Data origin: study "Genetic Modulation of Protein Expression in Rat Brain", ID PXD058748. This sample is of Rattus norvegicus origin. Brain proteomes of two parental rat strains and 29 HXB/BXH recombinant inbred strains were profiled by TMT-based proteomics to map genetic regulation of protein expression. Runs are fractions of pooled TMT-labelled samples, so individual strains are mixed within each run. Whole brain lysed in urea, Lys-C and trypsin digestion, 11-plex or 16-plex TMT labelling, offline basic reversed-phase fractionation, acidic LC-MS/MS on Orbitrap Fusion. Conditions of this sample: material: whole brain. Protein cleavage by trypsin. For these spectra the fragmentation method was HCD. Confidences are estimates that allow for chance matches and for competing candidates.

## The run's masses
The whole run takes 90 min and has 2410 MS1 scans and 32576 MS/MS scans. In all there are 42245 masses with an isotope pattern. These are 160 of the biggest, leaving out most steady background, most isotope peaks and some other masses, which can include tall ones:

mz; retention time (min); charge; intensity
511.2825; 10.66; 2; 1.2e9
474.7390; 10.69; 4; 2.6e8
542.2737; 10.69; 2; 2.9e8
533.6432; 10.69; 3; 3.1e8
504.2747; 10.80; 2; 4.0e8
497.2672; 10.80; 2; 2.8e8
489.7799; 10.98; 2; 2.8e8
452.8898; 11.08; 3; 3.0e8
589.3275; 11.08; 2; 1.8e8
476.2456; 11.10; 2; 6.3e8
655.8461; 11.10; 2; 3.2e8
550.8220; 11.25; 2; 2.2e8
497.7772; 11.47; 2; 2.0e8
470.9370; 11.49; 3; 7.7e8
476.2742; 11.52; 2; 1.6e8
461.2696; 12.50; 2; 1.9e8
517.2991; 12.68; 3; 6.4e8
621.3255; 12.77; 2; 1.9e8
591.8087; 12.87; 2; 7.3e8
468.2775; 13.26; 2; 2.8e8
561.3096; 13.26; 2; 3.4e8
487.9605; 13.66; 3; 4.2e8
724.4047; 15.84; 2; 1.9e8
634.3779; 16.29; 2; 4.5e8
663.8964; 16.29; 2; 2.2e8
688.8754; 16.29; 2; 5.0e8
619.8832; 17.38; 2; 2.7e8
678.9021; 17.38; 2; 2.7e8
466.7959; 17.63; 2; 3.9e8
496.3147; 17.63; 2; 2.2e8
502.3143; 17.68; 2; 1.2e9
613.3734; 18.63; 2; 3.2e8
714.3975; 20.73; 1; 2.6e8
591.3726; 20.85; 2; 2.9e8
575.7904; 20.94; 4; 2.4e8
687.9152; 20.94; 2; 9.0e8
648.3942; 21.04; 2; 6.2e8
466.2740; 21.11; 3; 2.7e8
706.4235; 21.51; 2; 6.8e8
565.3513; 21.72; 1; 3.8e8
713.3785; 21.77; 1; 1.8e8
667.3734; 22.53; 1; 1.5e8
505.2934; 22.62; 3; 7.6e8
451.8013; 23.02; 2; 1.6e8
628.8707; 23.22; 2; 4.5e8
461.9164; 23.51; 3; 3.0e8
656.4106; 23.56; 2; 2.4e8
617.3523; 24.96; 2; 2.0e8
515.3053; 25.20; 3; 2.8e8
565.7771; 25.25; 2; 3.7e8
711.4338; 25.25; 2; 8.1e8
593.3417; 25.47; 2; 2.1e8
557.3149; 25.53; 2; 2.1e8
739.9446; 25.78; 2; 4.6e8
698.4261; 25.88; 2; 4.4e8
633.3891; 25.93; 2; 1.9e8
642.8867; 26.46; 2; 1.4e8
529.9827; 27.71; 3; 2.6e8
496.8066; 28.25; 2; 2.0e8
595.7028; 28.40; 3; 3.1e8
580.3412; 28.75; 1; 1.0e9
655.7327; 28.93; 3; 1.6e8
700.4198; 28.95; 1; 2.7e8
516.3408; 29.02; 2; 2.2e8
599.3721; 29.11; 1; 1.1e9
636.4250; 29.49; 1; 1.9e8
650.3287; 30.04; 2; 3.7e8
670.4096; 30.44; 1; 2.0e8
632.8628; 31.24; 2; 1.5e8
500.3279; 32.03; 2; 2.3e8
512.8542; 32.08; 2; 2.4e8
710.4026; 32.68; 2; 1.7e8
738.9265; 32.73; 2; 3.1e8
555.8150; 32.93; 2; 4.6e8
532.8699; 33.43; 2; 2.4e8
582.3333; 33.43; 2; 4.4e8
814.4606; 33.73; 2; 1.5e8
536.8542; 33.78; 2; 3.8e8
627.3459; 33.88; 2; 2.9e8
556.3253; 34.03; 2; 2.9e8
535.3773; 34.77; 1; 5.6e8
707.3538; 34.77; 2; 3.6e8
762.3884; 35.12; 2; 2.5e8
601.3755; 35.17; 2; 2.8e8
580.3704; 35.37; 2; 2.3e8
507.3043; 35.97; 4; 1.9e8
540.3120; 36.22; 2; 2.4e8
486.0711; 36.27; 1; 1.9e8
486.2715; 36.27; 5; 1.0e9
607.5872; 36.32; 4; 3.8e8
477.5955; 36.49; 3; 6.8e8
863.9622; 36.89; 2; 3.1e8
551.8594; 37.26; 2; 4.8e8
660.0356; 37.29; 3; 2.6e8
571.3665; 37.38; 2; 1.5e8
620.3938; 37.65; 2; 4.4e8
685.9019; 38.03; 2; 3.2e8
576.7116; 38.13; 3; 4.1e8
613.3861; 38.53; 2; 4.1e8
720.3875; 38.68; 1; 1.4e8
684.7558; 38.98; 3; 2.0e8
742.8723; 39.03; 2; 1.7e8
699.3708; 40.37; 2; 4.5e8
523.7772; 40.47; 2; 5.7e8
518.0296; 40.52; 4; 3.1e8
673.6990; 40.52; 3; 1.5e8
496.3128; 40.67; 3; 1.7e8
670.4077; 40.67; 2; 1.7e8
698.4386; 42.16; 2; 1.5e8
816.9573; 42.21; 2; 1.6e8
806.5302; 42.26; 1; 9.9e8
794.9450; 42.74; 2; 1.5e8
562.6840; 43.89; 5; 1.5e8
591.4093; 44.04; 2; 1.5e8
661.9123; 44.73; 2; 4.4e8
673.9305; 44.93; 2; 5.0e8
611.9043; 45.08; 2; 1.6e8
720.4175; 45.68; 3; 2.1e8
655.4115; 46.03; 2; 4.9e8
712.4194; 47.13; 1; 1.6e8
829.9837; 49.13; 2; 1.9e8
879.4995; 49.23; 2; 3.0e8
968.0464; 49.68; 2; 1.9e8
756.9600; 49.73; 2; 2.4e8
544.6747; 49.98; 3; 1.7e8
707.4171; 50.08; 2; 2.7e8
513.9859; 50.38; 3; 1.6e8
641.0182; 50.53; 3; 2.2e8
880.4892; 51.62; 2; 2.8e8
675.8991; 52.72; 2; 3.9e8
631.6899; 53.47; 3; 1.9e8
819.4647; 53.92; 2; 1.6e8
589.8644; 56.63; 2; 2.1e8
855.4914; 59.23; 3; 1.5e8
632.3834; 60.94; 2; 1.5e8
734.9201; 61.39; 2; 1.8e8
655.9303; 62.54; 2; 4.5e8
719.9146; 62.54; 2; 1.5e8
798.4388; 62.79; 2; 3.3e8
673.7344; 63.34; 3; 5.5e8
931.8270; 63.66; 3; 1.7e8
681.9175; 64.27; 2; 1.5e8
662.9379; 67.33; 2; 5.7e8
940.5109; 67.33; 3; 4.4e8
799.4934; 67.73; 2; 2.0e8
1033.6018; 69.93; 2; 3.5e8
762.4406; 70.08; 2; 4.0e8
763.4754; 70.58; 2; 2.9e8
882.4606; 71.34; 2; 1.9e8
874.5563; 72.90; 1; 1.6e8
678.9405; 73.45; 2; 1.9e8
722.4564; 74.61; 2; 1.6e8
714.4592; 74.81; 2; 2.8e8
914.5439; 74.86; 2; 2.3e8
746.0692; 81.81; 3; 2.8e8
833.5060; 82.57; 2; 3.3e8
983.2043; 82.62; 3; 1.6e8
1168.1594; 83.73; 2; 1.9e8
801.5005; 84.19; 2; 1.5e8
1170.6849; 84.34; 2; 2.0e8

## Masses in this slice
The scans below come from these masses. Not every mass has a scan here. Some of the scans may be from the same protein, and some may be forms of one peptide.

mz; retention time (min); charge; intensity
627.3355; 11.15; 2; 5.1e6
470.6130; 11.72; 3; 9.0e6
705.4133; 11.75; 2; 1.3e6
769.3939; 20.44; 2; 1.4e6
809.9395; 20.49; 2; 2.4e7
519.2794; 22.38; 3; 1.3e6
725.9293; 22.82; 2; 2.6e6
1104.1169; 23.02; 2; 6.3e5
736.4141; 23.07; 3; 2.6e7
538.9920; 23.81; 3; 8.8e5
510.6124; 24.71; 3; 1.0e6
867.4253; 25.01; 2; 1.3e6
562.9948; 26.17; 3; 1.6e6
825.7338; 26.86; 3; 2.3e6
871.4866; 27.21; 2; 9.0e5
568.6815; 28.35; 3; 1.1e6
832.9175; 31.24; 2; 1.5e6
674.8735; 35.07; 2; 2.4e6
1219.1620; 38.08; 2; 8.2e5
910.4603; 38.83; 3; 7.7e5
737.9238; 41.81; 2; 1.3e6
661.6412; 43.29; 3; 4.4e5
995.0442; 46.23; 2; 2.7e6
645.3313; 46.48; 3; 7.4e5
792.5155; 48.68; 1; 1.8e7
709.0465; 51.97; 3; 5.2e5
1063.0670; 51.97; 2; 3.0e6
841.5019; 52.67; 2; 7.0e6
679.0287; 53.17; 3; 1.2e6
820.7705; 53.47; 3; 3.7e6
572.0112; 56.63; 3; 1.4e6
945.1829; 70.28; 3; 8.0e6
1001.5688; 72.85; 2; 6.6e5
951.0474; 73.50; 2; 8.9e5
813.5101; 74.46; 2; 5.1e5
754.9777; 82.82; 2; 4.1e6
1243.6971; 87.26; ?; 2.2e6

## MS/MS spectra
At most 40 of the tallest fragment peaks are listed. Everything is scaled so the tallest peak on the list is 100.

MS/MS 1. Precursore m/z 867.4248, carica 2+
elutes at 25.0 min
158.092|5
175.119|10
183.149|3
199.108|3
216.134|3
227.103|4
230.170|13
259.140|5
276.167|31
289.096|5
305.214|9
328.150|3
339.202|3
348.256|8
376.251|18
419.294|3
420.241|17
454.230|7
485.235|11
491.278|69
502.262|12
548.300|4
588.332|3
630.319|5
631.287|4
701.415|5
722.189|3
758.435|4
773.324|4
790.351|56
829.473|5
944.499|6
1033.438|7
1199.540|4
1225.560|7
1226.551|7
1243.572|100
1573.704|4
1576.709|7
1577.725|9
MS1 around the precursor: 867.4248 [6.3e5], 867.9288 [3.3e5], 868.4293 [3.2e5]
Hits:
1. [TMTpro]-ADPLGADC[Carbamidomethyl]QPETR | 0.99
Peaks accounted for: 158.09 y(1)-NH3, 175.12 y(1), 199.11 int PE-CO, 227.10 int PE, 259.14 y(2)-NH3, 276.17 y(2), 289.10 int C[Carbamidomethyl]Q, 305.21 intact tag, 328.15 int PET, 339.20 int PLGA, 348.26 a(1), 376.25 b(1), 454.23 int PLGAD, 485.24 y(4)-NH3, 491.28 b(2), 502.26 y(4), 588.33 b(3), 630.32 y(5), 701.42 b(4), 758.44 b(5), 773.32 y(6)-NH3, 790.35 y(6), 829.47 b(6), 944.50 b(7), 1033.44 y(9), 1225.56 y(11)-H2O, 1226.55 y(11)-NH3, 1243.57 y(11)

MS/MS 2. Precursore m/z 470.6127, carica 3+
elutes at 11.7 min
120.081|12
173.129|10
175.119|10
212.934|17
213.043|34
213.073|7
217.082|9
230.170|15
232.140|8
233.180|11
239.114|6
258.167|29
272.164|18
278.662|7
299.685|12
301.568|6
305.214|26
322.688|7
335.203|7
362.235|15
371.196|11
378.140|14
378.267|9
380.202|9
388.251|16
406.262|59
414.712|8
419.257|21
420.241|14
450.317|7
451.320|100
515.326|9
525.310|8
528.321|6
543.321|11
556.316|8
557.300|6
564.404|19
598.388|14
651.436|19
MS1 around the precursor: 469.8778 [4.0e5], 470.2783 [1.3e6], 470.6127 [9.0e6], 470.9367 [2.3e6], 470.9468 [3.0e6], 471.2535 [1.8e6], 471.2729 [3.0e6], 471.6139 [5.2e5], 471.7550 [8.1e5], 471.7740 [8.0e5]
Hits:
1. [TMTpro]-THTDSIK[TMTpro] | 0.99
Peaks accounted for: 217.08 int TD, 239.11 int HT, 272.16 b(2)++, 305.21 intact tag, 322.69 b(3)++, 371.20 b(4)-H2O++, 378.27 a(1), 380.20 b(4)++, 406.26 b(1), 414.71 b(5)-H2O++, 451.32 y(1), 515.33 a(2), 525.31 b(2)-H2O, 543.32 b(2), 564.40 y(2), 651.44 y(3)

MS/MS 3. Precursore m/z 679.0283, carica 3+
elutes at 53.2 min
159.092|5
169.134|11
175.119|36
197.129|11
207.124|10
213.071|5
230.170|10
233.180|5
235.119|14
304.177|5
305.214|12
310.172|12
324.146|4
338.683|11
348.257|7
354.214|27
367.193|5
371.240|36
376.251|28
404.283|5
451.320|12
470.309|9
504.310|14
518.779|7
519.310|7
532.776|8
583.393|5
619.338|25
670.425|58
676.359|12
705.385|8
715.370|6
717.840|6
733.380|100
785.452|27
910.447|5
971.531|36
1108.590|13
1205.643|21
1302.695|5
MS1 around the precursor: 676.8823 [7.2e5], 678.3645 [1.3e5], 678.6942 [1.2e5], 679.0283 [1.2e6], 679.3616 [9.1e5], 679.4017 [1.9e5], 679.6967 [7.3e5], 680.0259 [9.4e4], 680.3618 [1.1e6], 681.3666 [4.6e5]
Hits:
1. [TMTpro]-AQDGGPPHWDSLVPVR | 0.99
Peaks accounted for: 159.09 immonium W, 169.13 int VP-CO, 175.12 y(1), 197.13 int VP, 207.12 int PH-CO, 235.12 int PH, 305.21 intact tag, 324.15 int HW, 348.26 a(1), 354.21 y(3)-NH3, 371.24 y(3), 376.25 b(1), 470.31 y(4), 504.31 b(2), 532.78 b(8)++, 583.39 y(5), 619.34 b(3), 670.43 y(6), 676.36 b(4), 705.39 a(5), 715.37 b(5)-H2O, 717.84 b(11)-H2O++, 733.38 b(5), 785.45 y(7), 971.53 y(8), 1108.59 y(9), 1205.64 y(10), 1302.70 y(11)

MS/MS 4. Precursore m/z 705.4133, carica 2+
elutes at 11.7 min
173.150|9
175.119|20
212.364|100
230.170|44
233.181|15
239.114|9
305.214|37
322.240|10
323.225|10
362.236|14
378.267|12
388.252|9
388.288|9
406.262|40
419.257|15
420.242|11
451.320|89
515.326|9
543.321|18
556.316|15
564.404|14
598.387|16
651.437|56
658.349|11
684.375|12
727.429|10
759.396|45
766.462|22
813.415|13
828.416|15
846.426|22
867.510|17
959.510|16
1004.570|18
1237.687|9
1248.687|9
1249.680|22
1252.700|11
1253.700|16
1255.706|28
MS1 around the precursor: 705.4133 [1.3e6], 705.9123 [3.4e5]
Same neutral mass as scan 2, at another charge and at about the same time. Recurring here: that scan's b(1), b(2), y(1), y(2) and y(3).
Hits:
1. [TMTpro]-THTDSIK[TMTpro] | 0.99
Peaks accounted for: 239.11 int HT, 305.21 intact tag, 378.27 a(1), 406.26 b(1), 451.32 y(1), 515.33 a(2), 543.32 b(2), 564.40 y(2), 651.44 y(3), 759.40 b(4), 766.46 y(4), 828.42 b(5)-H2O, 846.43 b(5), 867.51 y(5), 959.51 b(6), 1004.57 y(6)

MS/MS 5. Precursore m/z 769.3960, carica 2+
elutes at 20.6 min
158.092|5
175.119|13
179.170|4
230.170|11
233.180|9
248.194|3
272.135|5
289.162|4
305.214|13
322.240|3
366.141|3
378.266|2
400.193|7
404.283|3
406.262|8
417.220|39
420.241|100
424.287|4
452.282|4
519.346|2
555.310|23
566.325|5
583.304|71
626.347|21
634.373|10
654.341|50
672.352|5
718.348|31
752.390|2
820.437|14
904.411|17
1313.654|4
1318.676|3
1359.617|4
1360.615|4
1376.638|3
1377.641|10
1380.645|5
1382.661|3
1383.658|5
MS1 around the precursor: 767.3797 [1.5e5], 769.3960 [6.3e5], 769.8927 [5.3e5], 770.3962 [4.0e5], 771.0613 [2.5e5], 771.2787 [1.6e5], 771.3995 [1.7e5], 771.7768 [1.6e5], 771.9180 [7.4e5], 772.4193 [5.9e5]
Hits:
1. [TMTpro]-TLDADVSDQNR | 0.99
Peaks accounted for: 158.09 y(1)-NH3, 175.12 y(1), 272.14 y(2)-NH3, 289.16 y(2), 305.21 intact tag, 378.27 a(1), 400.19 y(3)-NH3, 406.26 b(1), 417.22 y(3), 519.35 b(2), 634.37 b(3), 718.35 y(6), 820.44 b(5), 904.41 y(8)

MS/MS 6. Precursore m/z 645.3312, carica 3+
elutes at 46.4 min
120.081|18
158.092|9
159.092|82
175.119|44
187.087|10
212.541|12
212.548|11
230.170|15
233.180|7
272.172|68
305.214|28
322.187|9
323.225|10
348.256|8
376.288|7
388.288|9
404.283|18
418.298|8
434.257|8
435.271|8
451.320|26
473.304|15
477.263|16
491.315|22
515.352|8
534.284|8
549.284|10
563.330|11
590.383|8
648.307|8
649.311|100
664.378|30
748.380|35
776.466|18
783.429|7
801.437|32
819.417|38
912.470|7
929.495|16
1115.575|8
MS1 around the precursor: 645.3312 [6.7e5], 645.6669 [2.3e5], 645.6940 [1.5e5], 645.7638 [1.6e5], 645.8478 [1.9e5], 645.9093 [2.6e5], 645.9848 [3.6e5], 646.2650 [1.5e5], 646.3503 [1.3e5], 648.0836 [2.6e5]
Hits:
1. [TMTpro]-GDGDVAWQHTQLFR | 0.99
Peaks accounted for: 120.08 immonium F, 158.09 y(1)-NH3, 159.09 immonium W, 175.12 y(1), 305.21 intact tag, 322.19 y(2), 435.27 y(3), 477.26 b(2), 534.28 b(3), 549.28 y(8)-H2O++, 563.33 y(4), 649.31 b(4), 664.38 y(5), 748.38 b(5), 783.43 y(6)-H2O, 801.44 y(6), 819.42 b(6), 912.47 y(7)-NH3, 929.50 y(7), 1115.58 y(8)

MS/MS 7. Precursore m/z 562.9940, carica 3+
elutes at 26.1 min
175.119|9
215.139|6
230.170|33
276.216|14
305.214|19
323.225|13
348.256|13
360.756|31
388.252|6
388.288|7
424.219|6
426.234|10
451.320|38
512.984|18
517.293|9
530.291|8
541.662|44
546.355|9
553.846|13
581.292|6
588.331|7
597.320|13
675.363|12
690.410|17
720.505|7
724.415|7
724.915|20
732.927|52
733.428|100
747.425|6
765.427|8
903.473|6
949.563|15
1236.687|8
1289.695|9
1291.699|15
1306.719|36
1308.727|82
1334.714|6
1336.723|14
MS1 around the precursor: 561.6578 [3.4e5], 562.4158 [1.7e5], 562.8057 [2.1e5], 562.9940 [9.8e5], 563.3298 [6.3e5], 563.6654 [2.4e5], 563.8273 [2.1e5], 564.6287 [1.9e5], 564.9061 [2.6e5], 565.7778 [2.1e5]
Hits:
1. [TMTpro]-M[Oxidation]EASIDRIK[TMTpro] | 0.90
Peaks accounted for: 305.21 intact tag, 360.76 y(3)++, 451.32 y(1), 517.29 b(2)-CH4SO, 541.66 precursor-CH4SO+++, 553.85 y(7)++, 581.29 b(2), 588.33 b(3)-CH4SO, 675.36 b(4)-CH4SO, 720.51 y(3), 903.47 b(6)-CH4SO

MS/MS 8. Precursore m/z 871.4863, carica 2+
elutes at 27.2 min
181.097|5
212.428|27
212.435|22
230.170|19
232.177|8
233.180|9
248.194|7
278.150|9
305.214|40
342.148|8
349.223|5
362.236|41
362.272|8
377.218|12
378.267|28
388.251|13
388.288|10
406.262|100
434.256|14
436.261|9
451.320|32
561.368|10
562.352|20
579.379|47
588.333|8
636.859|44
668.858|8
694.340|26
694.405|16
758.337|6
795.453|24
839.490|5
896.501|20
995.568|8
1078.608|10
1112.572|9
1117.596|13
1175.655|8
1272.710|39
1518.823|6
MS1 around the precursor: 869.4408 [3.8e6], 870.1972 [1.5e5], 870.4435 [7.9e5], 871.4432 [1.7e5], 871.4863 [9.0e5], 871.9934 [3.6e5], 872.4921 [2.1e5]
Hits:
1. [TMTpro]-TPPM[Oxidation]VTTDQK[TMTpro] | 0.99
Peaks accounted for: 305.21 intact tag, 342.15 int PPM[Oxidation], 378.27 a(1), 406.26 b(1), 451.32 y(1), 561.37 y(2)-H2O, 562.35 y(2)-NH3, 579.38 y(2), 636.86 y(9)-CH4SO++, 668.86 y(9)++, 694.41 y(3), 795.45 y(4), 839.49 precursor-CH4SO++, 896.50 y(5), 995.57 y(6), 1078.61 y(7)-CH4SO, 1175.66 y(8)-CH4SO, 1272.71 y(9)-CH4SO

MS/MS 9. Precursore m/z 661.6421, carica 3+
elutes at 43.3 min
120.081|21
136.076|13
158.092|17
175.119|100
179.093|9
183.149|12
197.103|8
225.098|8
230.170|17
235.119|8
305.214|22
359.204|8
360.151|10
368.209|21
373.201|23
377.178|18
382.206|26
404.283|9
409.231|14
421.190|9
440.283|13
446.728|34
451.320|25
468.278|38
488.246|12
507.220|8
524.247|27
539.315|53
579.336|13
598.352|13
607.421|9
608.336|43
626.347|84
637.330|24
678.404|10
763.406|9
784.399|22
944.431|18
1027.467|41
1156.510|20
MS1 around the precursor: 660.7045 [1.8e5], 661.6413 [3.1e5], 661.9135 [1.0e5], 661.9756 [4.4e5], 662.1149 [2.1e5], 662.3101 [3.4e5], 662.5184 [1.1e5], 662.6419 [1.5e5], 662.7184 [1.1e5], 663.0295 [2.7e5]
Hits:
1. [TMTpro]-YASHEM[Oxidation]C[Carbamidomethyl]FLFSDR | 0.99
Peaks accounted for: 120.08 immonium F, 136.08 immonium Y, 158.09 y(1)-NH3, 175.12 y(1), 197.10 int SH-CO, 225.10 int SH, 305.21 intact tag, 360.15 y(3)-NH3, 373.20 b(4)-H2O++, 377.18 y(3), 382.21 b(4)++, 421.19 int C[Carbamidomethyl]FL, 440.28 a(1), 446.73 b(5)++, 468.28 b(1), 507.22 y(4)-NH3, 524.25 y(4), 539.32 b(2), 598.35 a(3), 608.34 b(3)-H2O, 626.35 b(3), 637.33 y(5), 763.41 b(4), 784.40 y(6), 944.43 y(7), 1027.47 y(8)-CH4SO, 1156.51 y(9)-CH4SO

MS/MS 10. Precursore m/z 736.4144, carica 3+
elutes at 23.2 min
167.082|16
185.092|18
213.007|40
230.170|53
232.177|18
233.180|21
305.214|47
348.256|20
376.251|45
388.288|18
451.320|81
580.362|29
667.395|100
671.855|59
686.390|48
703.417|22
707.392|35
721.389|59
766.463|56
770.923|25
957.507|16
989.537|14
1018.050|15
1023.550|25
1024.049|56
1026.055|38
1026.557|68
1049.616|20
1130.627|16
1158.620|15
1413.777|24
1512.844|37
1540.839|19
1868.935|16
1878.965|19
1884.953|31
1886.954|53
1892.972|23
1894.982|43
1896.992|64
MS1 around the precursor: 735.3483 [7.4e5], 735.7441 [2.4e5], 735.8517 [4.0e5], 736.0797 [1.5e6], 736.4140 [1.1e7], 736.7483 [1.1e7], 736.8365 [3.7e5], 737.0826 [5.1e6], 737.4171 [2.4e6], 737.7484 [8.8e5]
Hits:
1. [TMTpro]-AGGGRPSSPSPSVVSEK[TMTpro] | 0.99
Peaks accounted for: 167.08 int PS-H2O, 185.09 int PS, 305.21 intact tag, 348.26 a(1), 376.25 b(1), 451.32 y(1), 580.36 y(2), 667.40 y(3), 671.86 b(12)++, 686.39 b(5)-NH3, 703.42 b(5), 721.39 b(13)++, 766.46 y(4), 770.92 b(14)++, 957.51 b(8)-NH3, 1049.62 y(7), 1130.63 a(10), 1158.62 b(10), 1512.84 a(14), 1540.84 b(14)

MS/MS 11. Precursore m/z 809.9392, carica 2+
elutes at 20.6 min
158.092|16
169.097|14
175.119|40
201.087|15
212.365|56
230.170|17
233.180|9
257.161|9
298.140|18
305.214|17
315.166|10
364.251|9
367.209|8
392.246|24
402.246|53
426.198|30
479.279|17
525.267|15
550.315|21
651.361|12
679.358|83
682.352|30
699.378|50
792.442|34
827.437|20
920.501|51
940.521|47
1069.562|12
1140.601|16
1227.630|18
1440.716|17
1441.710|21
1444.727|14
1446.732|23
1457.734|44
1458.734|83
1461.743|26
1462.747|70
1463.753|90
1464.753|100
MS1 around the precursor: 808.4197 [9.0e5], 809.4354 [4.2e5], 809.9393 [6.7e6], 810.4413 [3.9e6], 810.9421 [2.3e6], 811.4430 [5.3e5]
Hits:
1. [TMTpro]-SSAEIQPAEQVR | 0.99
Peaks accounted for: 158.09 y(1)-NH3, 169.10 int PA, 175.12 y(1), 201.09 int AE, 257.16 y(2)-NH3, 298.14 int PAE, 305.21 intact tag, 364.25 a(1), 392.25 b(1), 402.25 y(3), 426.20 int QPAE, 479.28 b(2), 525.27 int PAEQV, 550.32 b(3), 651.36 a(4), 679.36 b(4), 682.35 y(6)-NH3, 699.38 y(6), 792.44 b(5), 827.44 y(7), 920.50 b(6), 940.52 y(8), 1069.56 y(9), 1140.60 y(10), 1227.63 y(11)

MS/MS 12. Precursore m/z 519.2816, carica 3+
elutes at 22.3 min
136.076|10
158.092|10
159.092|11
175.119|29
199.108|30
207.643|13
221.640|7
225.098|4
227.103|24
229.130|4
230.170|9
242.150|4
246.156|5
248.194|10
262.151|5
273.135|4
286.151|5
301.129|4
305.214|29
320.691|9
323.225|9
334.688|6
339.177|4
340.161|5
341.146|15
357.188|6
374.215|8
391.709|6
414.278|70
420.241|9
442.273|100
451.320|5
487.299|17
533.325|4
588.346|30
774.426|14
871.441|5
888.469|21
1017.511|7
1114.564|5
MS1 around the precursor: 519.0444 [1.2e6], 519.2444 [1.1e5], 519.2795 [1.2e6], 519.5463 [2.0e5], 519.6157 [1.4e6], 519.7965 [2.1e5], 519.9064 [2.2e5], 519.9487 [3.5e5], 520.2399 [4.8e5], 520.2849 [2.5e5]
Hits:
1. [TMTpro]-HPENWTLQAR | 0.99
Peaks accounted for: 158.09 y(1)-NH3, 159.09 immonium W, 175.12 y(1), 199.11 int PE-CO, 221.64 b(1)++, 227.10 int PE, 229.13 y(2)-NH3, 242.15 int LQ, 246.16 y(2), 273.14 int NW-CO, 301.13 int NW, 305.21 intact tag, 334.69 b(3)++, 341.15 int PEN, 357.19 y(3)-NH3, 374.22 y(3), 391.71 b(4)++, 414.28 a(1), 442.27 b(1), 487.30 y(4), 588.35 y(5), 774.43 y(6), 871.44 y(7)-NH3, 888.47 y(7), 1017.51 y(8), 1114.56 y(9)

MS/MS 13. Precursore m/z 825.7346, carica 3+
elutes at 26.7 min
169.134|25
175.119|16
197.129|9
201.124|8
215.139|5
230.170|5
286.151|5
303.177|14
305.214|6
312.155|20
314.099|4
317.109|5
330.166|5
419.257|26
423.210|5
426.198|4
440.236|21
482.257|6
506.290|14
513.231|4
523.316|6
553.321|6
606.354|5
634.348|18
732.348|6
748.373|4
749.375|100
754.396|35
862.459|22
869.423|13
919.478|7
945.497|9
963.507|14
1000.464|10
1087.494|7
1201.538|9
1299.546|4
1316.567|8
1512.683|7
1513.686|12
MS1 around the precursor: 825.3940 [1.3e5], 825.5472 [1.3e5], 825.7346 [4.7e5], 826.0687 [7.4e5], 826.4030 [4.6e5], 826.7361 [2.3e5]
Hits:
1. [TMTpro]-NSQDITPVDNSMDSNIHQR | 0.99
Peaks accounted for: 169.13 int PV-CO, 175.12 y(1), 197.13 int PV, 215.14 int IT, 286.15 y(2)-NH3, 303.18 y(2), 305.21 intact tag, 312.16 int PVD, 317.11 int DNS, 330.17 int DIT, 419.26 b(1), 423.21 y(3)-NH3, 426.20 int PVDN, 440.24 y(3), 506.29 b(2), 513.23 int PVDNS, 553.32 y(4), 606.35 a(3), 634.35 b(3), 732.35 b(4)-NH3, 749.38 b(4), 754.40 y(6), 862.46 b(5), 869.42 y(7), 945.50 b(6)-H2O, 963.51 b(6), 1000.46 y(8), 1087.49 y(9), 1201.54 y(10), 1299.55 y(11)-NH3, 1316.57 y(11), 1512.68 y(13), 1513.69 y(13) isotope

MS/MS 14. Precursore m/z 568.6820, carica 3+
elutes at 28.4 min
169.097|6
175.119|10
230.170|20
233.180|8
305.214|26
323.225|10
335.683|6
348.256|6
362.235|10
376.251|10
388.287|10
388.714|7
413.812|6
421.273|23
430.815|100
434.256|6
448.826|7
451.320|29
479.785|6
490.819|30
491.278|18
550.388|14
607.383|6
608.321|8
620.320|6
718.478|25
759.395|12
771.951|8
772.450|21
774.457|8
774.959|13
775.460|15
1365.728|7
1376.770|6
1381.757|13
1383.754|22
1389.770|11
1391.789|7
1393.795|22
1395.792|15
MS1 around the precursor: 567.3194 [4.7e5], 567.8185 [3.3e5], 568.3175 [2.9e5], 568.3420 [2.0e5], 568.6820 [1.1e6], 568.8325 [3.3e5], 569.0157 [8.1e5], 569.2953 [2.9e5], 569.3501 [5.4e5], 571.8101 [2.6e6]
Hits:
1. [TMTpro]-GEERPLPAVK[TMTpro] | 0.99
Peaks accounted for: 305.21 intact tag, 362.24 b(1), 388.71 b(4)++, 451.32 y(1), 491.28 b(2), 550.39 y(2), 607.38 y(8)++, 620.32 b(3), 718.48 y(4), 759.40 b(4)-NH3

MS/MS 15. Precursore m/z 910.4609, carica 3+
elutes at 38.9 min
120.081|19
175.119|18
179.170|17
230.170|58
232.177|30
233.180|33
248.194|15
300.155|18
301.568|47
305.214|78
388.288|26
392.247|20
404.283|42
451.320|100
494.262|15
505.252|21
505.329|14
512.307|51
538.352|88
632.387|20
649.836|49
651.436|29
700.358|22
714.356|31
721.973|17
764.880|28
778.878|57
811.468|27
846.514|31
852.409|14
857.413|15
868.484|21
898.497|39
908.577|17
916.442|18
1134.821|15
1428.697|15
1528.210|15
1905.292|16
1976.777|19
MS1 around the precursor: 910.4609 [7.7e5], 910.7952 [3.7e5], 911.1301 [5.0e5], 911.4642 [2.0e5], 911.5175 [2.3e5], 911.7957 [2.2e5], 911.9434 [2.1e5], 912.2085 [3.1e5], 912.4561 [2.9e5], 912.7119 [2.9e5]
Hits:
1. [TMTpro]-GK[TMTpro]NDC[Carbamidomethyl]DEEFQSC[Carbamidomethyl]LSK[TMTpro] | 0.99
Peaks accounted for: 120.08 immonium F, 305.21 intact tag, 451.32 y(1), 512.31 b(4)++, 538.35 y(2), 649.84 b(6)++, 651.44 y(3), 714.36 b(7)++, 778.88 b(8)++, 811.47 y(4), 852.41 b(9)++, 898.50 y(5), 908.58 b(3), 916.44 b(10)++

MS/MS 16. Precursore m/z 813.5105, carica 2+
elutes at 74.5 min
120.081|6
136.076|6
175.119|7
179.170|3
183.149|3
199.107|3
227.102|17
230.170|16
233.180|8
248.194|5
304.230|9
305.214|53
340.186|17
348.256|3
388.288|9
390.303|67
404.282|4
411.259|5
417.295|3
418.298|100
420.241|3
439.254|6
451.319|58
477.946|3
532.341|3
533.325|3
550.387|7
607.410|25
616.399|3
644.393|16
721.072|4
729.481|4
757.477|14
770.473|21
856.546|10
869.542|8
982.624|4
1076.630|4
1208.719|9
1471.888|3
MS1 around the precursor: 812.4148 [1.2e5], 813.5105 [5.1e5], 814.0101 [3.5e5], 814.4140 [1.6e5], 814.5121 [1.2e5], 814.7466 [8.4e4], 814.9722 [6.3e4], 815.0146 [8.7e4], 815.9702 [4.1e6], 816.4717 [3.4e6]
Hits:
1. [TMTpro]-LPELVYGVK[TMTpro] | 0.99
Peaks accounted for: 136.08 immonium Y, 199.11 int PE-CO, 227.10 int PE, 305.21 intact tag, 340.19 int PEL, 390.30 a(1), 418.30 b(1), 439.25 int PELV, 451.32 y(1), 550.39 y(2), 607.41 y(3), 616.40 a(3), 644.39 b(3), 729.48 a(4), 757.48 b(4), 770.47 y(4), 856.55 b(5), 869.54 y(5), 982.62 y(6), 1076.63 b(7), 1208.72 y(8)

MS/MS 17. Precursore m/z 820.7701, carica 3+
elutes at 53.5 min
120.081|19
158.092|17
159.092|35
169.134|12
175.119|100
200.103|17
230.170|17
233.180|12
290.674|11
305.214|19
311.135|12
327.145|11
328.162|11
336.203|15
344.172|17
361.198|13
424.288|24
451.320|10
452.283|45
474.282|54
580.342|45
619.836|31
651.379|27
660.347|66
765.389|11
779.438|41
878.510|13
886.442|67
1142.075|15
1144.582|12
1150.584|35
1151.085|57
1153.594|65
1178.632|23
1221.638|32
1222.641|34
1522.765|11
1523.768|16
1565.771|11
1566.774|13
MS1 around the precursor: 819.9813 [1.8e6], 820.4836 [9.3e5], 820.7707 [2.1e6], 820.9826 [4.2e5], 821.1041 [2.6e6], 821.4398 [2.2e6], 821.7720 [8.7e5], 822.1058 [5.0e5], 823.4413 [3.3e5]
Hits:
1. [TMTpro]-FQAQVSQEPVRPEGELWR | 0.99
Peaks accounted for: 120.08 immonium F, 158.09 y(1)-NH3, 159.09 immonium W, 175.12 y(1), 200.10 int QA, 305.21 intact tag, 328.16 int QAQ, 344.17 y(2)-NH3, 361.20 y(2), 424.29 a(1), 452.28 b(1), 474.28 y(3), 580.34 b(2), 619.84 y(10)++, 651.38 b(3), 660.35 y(5), 779.44 b(4), 878.51 b(5), 886.44 y(7), 1221.64 y(10)-NH3, 1222.64 b(8), 1565.77 y(13)-NH3, 1566.77 y(13)-NH3 isotope

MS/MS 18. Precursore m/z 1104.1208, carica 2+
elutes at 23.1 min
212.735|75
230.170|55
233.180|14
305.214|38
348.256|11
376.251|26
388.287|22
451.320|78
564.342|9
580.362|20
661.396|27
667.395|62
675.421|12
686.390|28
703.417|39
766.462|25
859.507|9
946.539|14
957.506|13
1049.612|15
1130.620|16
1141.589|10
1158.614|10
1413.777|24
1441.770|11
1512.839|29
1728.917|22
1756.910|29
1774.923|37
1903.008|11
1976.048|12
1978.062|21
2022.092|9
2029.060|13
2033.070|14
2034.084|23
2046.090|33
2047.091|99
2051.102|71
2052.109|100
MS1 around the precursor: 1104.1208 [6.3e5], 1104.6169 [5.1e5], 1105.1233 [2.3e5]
The same neutral mass as scan 10, at another charge and at about the same time. The peaks in common include that scan's b(1), b(5), b(10), y(1), y(2), y(3), y(4) and y(7).
Hits:
1. [TMTpro]-AGGGRPSSPSPSVVSEK[TMTpro] | 0.90
Peaks accounted for: 305.21 intact tag, 348.26 a(1), 376.25 b(1), 451.32 y(1), 580.36 y(2), 667.40 y(3), 675.42 a(5), 686.39 b(5)-NH3, 703.42 b(5), 766.46 y(4), 957.51 b(8)-NH3, 1049.61 y(7), 1130.62 a(10), 1141.59 b(10)-NH3, 1158.61 b(10), 1413.78 a(13), 1441.77 b(13), 1728.92 a(16), 1756.91 b(16)

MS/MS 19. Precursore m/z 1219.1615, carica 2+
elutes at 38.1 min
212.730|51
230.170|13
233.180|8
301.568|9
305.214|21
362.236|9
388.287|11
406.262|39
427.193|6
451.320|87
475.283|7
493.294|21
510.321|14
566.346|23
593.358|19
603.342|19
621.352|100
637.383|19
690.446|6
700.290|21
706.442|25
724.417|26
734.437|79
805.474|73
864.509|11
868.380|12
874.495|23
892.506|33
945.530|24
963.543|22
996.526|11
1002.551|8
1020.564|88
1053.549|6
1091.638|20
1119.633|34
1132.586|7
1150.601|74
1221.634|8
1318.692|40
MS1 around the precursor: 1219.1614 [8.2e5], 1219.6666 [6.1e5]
Hits:
1. [TMTpro]-TSQIASAGVPAPGGSQSADK[TMTpro] | 0.99
Peaks accounted for: 305.21 intact tag, 406.26 b(1), 427.19 int PGGSQ, 451.32 y(1), 475.28 b(2)-H2O, 493.29 b(2), 566.35 y(2), 593.36 a(3), 603.34 b(3)-H2O, 621.35 b(3), 637.38 y(3), 706.44 a(4), 724.42 y(4), 734.44 b(4), 805.47 b(5), 864.51 a(6), 874.50 b(6)-H2O, 892.51 b(6), 945.53 b(7)-H2O, 963.54 b(7), 996.53 y(7), 1002.55 b(8)-H2O, 1020.56 b(8), 1053.55 y(8), 1091.64 a(9), 1119.63 b(9), 1132.59 y(9)-H2O, 1150.60 y(9), 1221.63 y(10), 1318.69 y(11)

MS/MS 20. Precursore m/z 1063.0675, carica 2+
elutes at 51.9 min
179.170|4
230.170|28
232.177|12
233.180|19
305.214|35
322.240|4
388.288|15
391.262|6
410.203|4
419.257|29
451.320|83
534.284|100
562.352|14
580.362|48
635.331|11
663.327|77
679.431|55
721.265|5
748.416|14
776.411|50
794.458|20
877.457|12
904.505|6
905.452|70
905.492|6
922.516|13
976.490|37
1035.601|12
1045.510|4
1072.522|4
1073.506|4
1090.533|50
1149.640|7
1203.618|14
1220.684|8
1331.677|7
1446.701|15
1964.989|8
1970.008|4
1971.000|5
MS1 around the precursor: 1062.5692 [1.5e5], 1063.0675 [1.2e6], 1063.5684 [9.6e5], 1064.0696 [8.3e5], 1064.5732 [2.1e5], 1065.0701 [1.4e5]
Hits:
1. [TMTpro]-NDELEANIQDVEK[TMTpro] | 0.99
Peaks accounted for: 305.21 intact tag, 391.26 a(1), 419.26 b(1), 451.32 y(1), 534.28 b(2), 562.35 y(2)-H2O, 580.36 y(2), 635.33 a(3), 663.33 b(3), 679.43 y(3), 748.42 a(4), 776.41 b(4), 794.46 y(4), 877.46 a(5), 904.51 y(5)-H2O, 905.45 b(5), 905.49 y(5)-NH3, 922.52 y(5), 976.49 b(6), 1035.60 y(6), 1072.52 b(7)-H2O, 1073.51 b(7)-NH3, 1090.53 b(7), 1149.64 y(7), 1203.62 b(8), 1220.68 y(8), 1331.68 b(9), 1446.70 b(10)

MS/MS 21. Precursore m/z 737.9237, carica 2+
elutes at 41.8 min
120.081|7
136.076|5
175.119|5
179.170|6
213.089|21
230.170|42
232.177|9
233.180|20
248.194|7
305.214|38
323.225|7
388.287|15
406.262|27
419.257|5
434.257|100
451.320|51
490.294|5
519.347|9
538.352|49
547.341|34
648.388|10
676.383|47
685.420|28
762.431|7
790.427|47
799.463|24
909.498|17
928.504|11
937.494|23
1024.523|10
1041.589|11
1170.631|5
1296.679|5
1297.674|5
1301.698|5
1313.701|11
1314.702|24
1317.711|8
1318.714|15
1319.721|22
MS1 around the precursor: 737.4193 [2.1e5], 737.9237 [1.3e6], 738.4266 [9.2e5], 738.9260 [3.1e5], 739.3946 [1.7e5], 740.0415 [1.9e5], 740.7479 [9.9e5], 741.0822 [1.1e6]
Hits:
1. [TMTpro]-ELENFSK[TMTpro] | 0.90
Peaks accounted for: 120.08 immonium F, 305.21 intact tag, 406.26 a(1), 434.26 b(1), 451.32 y(1), 519.35 a(2), 538.35 y(2), 547.34 b(2), 648.39 a(3), 676.38 b(3), 685.42 y(3), 762.43 a(4), 790.43 b(4), 799.46 y(4), 909.50 a(5), 928.50 y(5), 937.49 b(5), 1024.52 b(6), 1041.59 y(6)

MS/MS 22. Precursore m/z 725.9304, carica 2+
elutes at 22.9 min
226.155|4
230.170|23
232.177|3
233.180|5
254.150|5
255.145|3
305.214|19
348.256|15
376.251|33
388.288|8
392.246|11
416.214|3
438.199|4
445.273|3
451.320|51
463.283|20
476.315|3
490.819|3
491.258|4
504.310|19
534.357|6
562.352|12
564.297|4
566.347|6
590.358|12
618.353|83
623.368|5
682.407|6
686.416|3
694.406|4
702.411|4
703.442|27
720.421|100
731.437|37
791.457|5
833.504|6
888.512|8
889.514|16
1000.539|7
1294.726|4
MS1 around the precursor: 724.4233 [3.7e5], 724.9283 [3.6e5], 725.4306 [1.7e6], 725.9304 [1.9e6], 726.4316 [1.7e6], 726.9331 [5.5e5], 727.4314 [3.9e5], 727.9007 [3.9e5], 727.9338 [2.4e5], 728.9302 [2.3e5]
Hits:
1. [TMTpro]-AQNIPGDK[TMTpro] | 0.99
Peaks accounted for: 305.21 intact tag, 348.26 a(1), 376.25 b(1), 451.32 y(1), 476.32 a(2), 504.31 b(2), 566.35 y(2), 590.36 a(3), 618.35 b(3), 623.37 y(3), 702.41 y(4)-H2O, 703.44 a(4), 720.42 y(4), 731.44 b(4), 833.50 y(5), 1000.54 b(7)

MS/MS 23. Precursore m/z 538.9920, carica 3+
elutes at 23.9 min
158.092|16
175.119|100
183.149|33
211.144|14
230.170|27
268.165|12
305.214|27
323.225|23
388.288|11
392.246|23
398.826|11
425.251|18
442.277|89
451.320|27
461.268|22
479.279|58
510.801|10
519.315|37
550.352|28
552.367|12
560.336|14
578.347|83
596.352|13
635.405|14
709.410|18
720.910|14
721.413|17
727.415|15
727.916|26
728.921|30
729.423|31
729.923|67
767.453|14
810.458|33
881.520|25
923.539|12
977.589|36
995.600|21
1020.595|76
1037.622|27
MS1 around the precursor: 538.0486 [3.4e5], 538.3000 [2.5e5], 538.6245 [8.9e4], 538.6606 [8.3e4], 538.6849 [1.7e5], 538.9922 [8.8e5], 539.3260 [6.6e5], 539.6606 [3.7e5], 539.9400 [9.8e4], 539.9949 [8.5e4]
Hits:
1. [TMTpro]-SSVPLTQRPGIR | 0.90
Peaks accounted for: 158.09 y(1)-NH3, 175.12 y(1), 183.15 int PL-CO, 211.14 int PL, 268.17 int PGI, 305.21 intact tag, 392.25 b(1), 425.25 y(4)-NH3, 442.28 y(4), 461.27 b(2)-H2O, 479.28 b(2), 510.80 y(9)-NH3++, 519.32 y(9)++, 550.35 a(3), 560.34 b(3)-H2O, 578.35 b(3), 596.35 int PLTQR, 709.41 y(6)-NH3, 810.46 y(7)-NH3, 923.54 y(8)-NH3, 1020.60 y(9)-NH3, 1037.62 y(9)

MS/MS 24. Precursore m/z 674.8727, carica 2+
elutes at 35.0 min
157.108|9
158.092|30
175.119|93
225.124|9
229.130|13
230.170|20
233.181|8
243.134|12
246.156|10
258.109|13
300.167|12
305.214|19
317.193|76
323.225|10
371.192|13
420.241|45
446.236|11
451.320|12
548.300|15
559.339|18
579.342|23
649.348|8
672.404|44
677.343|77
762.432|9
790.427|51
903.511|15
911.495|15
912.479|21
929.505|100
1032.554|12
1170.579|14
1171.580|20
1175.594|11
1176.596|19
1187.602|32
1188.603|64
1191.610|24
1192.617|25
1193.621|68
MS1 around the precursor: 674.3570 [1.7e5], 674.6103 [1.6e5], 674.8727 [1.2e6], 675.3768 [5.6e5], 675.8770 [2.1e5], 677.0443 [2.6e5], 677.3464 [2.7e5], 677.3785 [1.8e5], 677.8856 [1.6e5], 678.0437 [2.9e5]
Hits:
1. [TMTpro]-DQELLEAAR | 0.99
Peaks accounted for: 157.11 y(1)-H2O, 158.09 y(1)-NH3, 175.12 y(1), 225.12 int EL-H2O, 229.13 y(2)-NH3, 243.13 int EL, 246.16 y(2), 258.11 int QE, 300.17 y(3)-NH3, 305.21 intact tag, 317.19 y(3), 371.19 int QEL, 420.24 b(1), 446.24 y(4), 548.30 b(2), 649.35 a(3), 672.40 y(6), 677.34 b(3), 762.43 a(4), 790.43 b(4), 903.51 b(5), 911.50 y(8)-H2O, 912.48 y(8)-NH3, 929.51 y(8), 1032.55 b(6)

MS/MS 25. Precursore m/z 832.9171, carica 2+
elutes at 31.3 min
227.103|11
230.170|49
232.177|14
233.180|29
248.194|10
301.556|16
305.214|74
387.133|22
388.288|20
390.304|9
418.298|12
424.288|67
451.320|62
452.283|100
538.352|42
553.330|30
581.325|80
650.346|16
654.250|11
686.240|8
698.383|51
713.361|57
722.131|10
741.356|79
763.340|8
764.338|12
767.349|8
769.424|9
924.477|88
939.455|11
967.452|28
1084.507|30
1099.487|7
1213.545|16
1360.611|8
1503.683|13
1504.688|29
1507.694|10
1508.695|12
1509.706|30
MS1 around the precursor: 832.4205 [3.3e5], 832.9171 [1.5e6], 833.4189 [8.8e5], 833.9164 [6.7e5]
Hits:
1. [TMTpro]-FEC[Carbamidomethyl]PEC[Carbamidomethyl]SK[TMTpro] | 0.99
Peaks accounted for: 227.10 int PE, 305.21 intact tag, 387.13 int EC[Carbamidomethyl]P, 424.29 a(1), 451.32 y(1), 452.28 b(1), 538.35 y(2), 553.33 a(2), 581.33 b(2), 698.38 y(3), 713.36 a(3), 741.36 b(3), 924.48 y(5), 939.46 a(5), 967.45 b(5), 1084.51 y(6), 1213.55 y(7)

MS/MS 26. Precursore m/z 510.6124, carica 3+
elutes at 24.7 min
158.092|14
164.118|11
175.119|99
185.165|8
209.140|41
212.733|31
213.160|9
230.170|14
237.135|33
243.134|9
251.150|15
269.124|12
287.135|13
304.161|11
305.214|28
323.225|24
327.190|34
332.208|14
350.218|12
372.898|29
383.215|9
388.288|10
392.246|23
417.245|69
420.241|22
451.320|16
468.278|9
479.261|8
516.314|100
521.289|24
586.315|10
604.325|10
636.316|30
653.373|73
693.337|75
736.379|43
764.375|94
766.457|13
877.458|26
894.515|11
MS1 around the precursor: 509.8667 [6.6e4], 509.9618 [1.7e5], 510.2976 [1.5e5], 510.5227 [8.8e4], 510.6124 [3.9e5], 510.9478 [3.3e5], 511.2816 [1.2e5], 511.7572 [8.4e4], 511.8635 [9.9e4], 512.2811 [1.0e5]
Hits:
1. [TMTpro]-SEDGAIHVIER | 0.99
Peaks accounted for: 158.09 y(1)-NH3, 175.12 y(1), 185.17 int VI-CO, 209.14 int HV-CO, 213.16 int VI, 237.14 int HV, 243.13 int IE, 251.15 int IH, 287.14 y(2)-NH3, 304.16 y(2), 305.21 intact tag, 327.19 y(5)++, 350.22 int IHV, 392.25 b(1), 417.25 y(3), 479.26 int HVIE, 516.31 y(4), 521.29 b(2), 636.32 b(3), 653.37 y(5), 693.34 b(4), 736.38 a(5), 764.38 b(5), 766.46 y(6), 877.46 b(6), 894.52 y(8)

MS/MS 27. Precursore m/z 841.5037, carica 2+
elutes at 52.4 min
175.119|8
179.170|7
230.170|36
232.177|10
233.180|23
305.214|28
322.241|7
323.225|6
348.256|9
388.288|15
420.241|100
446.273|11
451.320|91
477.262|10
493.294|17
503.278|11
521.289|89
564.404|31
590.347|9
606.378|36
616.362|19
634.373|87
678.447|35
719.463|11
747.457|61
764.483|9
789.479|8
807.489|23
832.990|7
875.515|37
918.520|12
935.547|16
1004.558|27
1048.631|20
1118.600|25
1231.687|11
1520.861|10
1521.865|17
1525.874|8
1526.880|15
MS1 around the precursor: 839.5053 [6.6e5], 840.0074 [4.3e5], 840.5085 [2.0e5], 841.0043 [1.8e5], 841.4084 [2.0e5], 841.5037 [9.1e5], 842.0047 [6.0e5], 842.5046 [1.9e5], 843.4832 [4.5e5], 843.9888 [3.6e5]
Hits:
1. [TMTpro]-DTILQENLK[TMTpro] | 0.99
Peaks accounted for: 305.21 intact tag, 420.24 b(1), 451.32 y(1), 493.29 a(2), 503.28 b(2)-H2O, 521.29 b(2), 564.40 y(2), 606.38 a(3), 616.36 b(3)-H2O, 634.37 b(3), 678.45 y(3), 719.46 a(4), 747.46 b(4), 789.48 y(4)-H2O, 807.49 y(4), 832.99 precursor-NH3++, 875.52 b(5), 918.52 y(5)-NH3, 935.55 y(5), 1004.56 b(6), 1048.63 y(6), 1118.60 b(7), 1231.69 b(8)

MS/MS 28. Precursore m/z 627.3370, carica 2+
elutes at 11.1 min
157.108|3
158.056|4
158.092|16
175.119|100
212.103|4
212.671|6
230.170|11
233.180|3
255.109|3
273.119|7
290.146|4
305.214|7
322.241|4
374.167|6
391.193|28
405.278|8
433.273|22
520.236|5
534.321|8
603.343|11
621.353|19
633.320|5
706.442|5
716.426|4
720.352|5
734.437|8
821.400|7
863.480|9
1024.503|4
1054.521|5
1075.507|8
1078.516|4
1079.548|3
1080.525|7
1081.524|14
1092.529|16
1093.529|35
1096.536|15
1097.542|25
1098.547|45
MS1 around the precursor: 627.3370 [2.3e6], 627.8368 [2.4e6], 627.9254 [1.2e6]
Hits:
1. [TMTpro]-QTSIETDR | 0.99
Peaks accounted for: 157.11 y(1)-H2O, 158.09 y(1)-NH3, 175.12 y(1), 273.12 y(2)-NH3, 290.15 y(2), 305.21 intact tag, 374.17 y(3)-NH3, 391.19 y(3), 405.28 a(1), 433.27 b(1), 520.24 y(4), 534.32 b(2), 603.34 b(3)-H2O, 621.35 b(3), 633.32 y(5), 706.44 a(4), 716.43 b(4)-H2O, 720.35 y(6), 734.44 b(4), 821.40 y(7), 863.48 b(5), 1079.55 b(7)

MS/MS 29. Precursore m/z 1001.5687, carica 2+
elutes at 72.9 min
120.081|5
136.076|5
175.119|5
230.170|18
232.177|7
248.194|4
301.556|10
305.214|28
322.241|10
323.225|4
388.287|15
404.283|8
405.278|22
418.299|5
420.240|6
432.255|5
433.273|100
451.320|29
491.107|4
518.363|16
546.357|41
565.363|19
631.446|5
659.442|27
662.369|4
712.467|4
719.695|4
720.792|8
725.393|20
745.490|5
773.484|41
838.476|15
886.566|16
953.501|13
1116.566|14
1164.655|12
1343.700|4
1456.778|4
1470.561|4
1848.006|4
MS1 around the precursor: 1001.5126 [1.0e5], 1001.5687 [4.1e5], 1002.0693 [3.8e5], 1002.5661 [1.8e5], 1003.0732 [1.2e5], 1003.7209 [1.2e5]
Hits:
1. [TMTpro]-QILNIYDLC[Carbamidomethyl]NK[TMTpro] | 0.99
Peaks accounted for: 136.08 immonium Y, 305.21 intact tag, 405.28 a(1), 433.27 b(1), 451.32 y(1), 518.36 a(2), 546.36 b(2), 565.36 y(2), 631.45 a(3), 659.44 b(3), 725.39 y(3), 745.49 a(4), 773.48 b(4), 838.48 y(4), 886.57 b(5), 953.50 y(5), 1116.57 y(6), 1164.66 b(7), 1343.70 y(8), 1456.78 y(9)

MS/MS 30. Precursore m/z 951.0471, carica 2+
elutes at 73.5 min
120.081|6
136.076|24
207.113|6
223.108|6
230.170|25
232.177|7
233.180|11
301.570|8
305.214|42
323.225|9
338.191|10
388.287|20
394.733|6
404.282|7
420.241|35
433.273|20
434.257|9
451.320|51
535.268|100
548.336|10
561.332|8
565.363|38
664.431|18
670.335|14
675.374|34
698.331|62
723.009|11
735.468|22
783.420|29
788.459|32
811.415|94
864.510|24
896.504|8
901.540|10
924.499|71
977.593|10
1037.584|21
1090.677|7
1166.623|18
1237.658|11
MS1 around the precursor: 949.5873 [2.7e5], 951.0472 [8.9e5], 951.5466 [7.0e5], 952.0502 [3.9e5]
Hits:
1. [TMTpro]-DDYLLIEAVNK[TMTpro] | 0.99
Peaks accounted for: 136.08 immonium Y, 305.21 intact tag, 420.24 b(1), 451.32 y(1), 535.27 b(2), 548.34 y(2)-NH3, 565.36 y(2), 664.43 y(3), 670.34 a(3), 698.33 b(3), 735.47 y(4), 783.42 a(4), 811.42 b(4), 864.51 y(5), 896.50 a(5), 924.50 b(5), 977.59 y(6), 1037.58 b(6), 1090.68 y(7), 1166.62 b(7), 1237.66 b(8)

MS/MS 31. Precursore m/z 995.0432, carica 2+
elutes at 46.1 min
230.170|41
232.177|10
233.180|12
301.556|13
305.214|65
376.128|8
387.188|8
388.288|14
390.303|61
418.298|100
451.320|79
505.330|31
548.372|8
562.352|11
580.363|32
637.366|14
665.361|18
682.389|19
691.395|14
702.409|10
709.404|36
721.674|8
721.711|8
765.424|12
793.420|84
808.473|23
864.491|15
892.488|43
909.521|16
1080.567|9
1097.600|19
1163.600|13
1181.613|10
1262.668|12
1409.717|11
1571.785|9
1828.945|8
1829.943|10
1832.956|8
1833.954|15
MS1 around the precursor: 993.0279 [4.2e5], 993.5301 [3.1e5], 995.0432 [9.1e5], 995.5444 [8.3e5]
Hits:
1. [TMTpro]-ISC[Carbamidomethyl]QVTSTVEEK[TMTpro] | 0.99
Peaks accounted for: 305.21 intact tag, 376.13 int SC[Carbamidomethyl]Q, 390.30 a(1), 418.30 b(1), 451.32 y(1), 505.33 b(2), 562.35 y(2)-H2O, 580.36 y(2), 637.37 a(3), 665.36 b(3), 691.40 y(3)-H2O, 709.40 y(3), 765.42 a(4), 793.42 b(4), 808.47 y(4), 864.49 a(5), 892.49 b(5), 909.52 y(5), 1080.57 b(7), 1097.60 y(7), 1163.60 b(8)-H2O, 1181.61 b(8), 1262.67 b(9)-H2O, 1409.72 b(10), 1571.79 y(11)

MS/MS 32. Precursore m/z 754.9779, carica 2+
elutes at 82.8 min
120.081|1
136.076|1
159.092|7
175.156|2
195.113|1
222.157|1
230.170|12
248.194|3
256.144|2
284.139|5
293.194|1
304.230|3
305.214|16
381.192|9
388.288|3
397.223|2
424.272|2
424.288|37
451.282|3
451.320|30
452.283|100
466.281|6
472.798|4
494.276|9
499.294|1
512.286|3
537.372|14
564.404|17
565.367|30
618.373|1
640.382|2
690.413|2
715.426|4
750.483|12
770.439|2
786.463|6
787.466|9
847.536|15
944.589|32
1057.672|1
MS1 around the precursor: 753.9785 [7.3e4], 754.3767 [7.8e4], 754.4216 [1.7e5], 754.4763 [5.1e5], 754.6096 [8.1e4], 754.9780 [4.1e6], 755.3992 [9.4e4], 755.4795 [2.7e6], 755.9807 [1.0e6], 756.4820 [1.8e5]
Hits:
1. [TMTpro]-FIPPWLK[TMTpro] | 0.90
Peaks accounted for: 120.08 immonium F, 159.09 immonium W, 195.11 int PP, 256.14 int PW-CO, 284.14 int PW, 305.21 intact tag, 381.19 int PPW, 397.22 int PWL, 424.27 y(4)++, 424.29 a(1), 451.32 y(1), 452.28 b(1), 472.80 y(5)++, 494.28 int IPPW, 537.37 a(2), 564.40 y(2), 565.37 b(2), 750.48 y(3), 847.54 y(4), 944.59 y(5), 1057.67 y(6)

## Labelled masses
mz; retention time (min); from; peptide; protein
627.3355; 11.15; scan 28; [TMTpro]-QTSIETDR; Rabgef1
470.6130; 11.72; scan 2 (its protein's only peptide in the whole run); [TMTpro]-THTDSIK[TMTpro]; Eukaryotic translation initiation factor 4E member 2 (Predicted), isoform CRA_c (A6JWL9) (rests on one peptide)
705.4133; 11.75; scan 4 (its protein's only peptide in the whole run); [TMTpro]-THTDSIK[TMTpro]; Eukaryotic translation initiation factor 4E member 2 (Predicted), isoform CRA_c (A6JWL9) (rests on one peptide)
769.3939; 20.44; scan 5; [TMTpro]-TLDADVSDQNR; Fat2
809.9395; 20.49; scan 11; [TMTpro]-SSAEIQPAEQVR; Epb41l2
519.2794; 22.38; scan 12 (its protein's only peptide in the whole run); [TMTpro]-HPENWTLQAR; Uncharacterized protein C6orf136 homolog (Q6MG12) (rests on one peptide)
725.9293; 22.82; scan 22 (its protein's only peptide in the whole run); [TMTpro]-AQNIPGDK[TMTpro]; Oscp1 (rests on one peptide)
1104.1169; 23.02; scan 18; [TMTpro]-AGGGRPSSPSPSVVSEK[TMTpro]; Cadps
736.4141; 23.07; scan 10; [TMTpro]-AGGGRPSSPSPSVVSEK[TMTpro]; Cadps
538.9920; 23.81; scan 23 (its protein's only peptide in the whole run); [TMTpro]-SSVPLTQRPGIR; Lage3 (rests on one peptide)
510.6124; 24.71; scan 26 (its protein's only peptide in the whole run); [TMTpro]-SEDGAIHVIER; Sec14l1 (rests on one peptide)
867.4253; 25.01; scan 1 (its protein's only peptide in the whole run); [TMTpro]-ADPLGADC[Carbamidomethyl]QPETR; Hgsnat (rests on one peptide)
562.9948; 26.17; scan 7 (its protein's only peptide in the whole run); [TMTpro]-M[Oxidation]EASIDRIK[TMTpro]; Gng2 (rests on one peptide)
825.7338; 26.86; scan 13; [TMTpro]-NSQDITPVDNSMDSNIHQR; Neo1
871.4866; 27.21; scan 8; [TMTpro]-TPPM[Oxidation]VTTDQK[TMTpro]; Pclo
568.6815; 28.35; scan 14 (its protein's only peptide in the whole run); [TMTpro]-GEERPLPAVK[TMTpro]; Brd8 (rests on one peptide)
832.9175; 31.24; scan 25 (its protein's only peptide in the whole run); [TMTpro]-FEC[Carbamidomethyl]PEC[Carbamidomethyl]SK[TMTpro]; Sp4 (rests on one peptide)
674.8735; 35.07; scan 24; [TMTpro]-DQELLEAAR; Anks1b
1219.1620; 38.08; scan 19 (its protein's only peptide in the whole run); [TMTpro]-TSQIASAGVPAPGGSQSADK[TMTpro]; Tmem145 (rests on one peptide)
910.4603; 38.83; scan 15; [TMTpro]-GK[TMTpro]NDC[Carbamidomethyl]DEEFQSC[Carbamidomethyl]LSK[TMTpro]; Pla2g12a
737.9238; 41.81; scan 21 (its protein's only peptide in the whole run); [TMTpro]-ELENFSK[TMTpro]; Mfn1 (rests on one peptide)
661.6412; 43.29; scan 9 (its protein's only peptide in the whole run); [TMTpro]-YASHEM[Oxidation]C[Carbamidomethyl]FLFSDR; Adsl (rests on one peptide)
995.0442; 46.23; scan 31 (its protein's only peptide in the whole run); [TMTpro]-ISC[Carbamidomethyl]QVTSTVEEK[TMTpro]; Anln (rests on one peptide)
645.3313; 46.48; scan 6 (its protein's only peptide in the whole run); [TMTpro]-GDGDVAWQHTQLFR; Ngly1 (rests on one peptide)
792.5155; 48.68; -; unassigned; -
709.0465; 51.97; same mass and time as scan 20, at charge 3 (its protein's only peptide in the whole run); [TMTpro]-NDELEANIQDVEK[TMTpro]; Hmgn5 (rests on one peptide)
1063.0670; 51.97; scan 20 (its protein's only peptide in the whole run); [TMTpro]-NDELEANIQDVEK[TMTpro]; Hmgn5 (rests on one peptide)
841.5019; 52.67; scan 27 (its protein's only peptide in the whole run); [TMTpro]-DTILQENLK[TMTpro]; Gna12 (rests on one peptide)
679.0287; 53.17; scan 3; [TMTpro]-AQDGGPPHWDSLVPVR; Fat2
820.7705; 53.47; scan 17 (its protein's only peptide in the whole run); [TMTpro]-FQAQVSQEPVRPEGELWR; Hhatl (rests on one peptide)
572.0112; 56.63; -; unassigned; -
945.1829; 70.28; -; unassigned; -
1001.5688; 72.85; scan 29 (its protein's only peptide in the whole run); [TMTpro]-QILNIYDLC[Carbamidomethyl]NK[TMTpro]; Vps11 (rests on one peptide)
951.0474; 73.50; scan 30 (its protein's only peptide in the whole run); [TMTpro]-DDYLLIEAVNK[TMTpro]; Rnasel (rests on one peptide)
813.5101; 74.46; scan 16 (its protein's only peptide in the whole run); [TMTpro]-LPELVYGVK[TMTpro]; Irgm (rests on one peptide)
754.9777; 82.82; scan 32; [TMTpro]-FIPPWLK[TMTpro]; Epb41l2
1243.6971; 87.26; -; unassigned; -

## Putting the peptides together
- Scans 3 and 5: 2 peptides of Protocadherin Fat 2 (Fat2, O88277). These scans cover residues 2664-2679 and 2932-2942 of its 4351 residues.
- Scans 11 and 32: 2 peptides of Erythrocyte membrane protein band 4.1-like 2 (Epb41l2, A0A0G2K162). These scans cover residues 77-83 and 153-164 of its 1048 residues.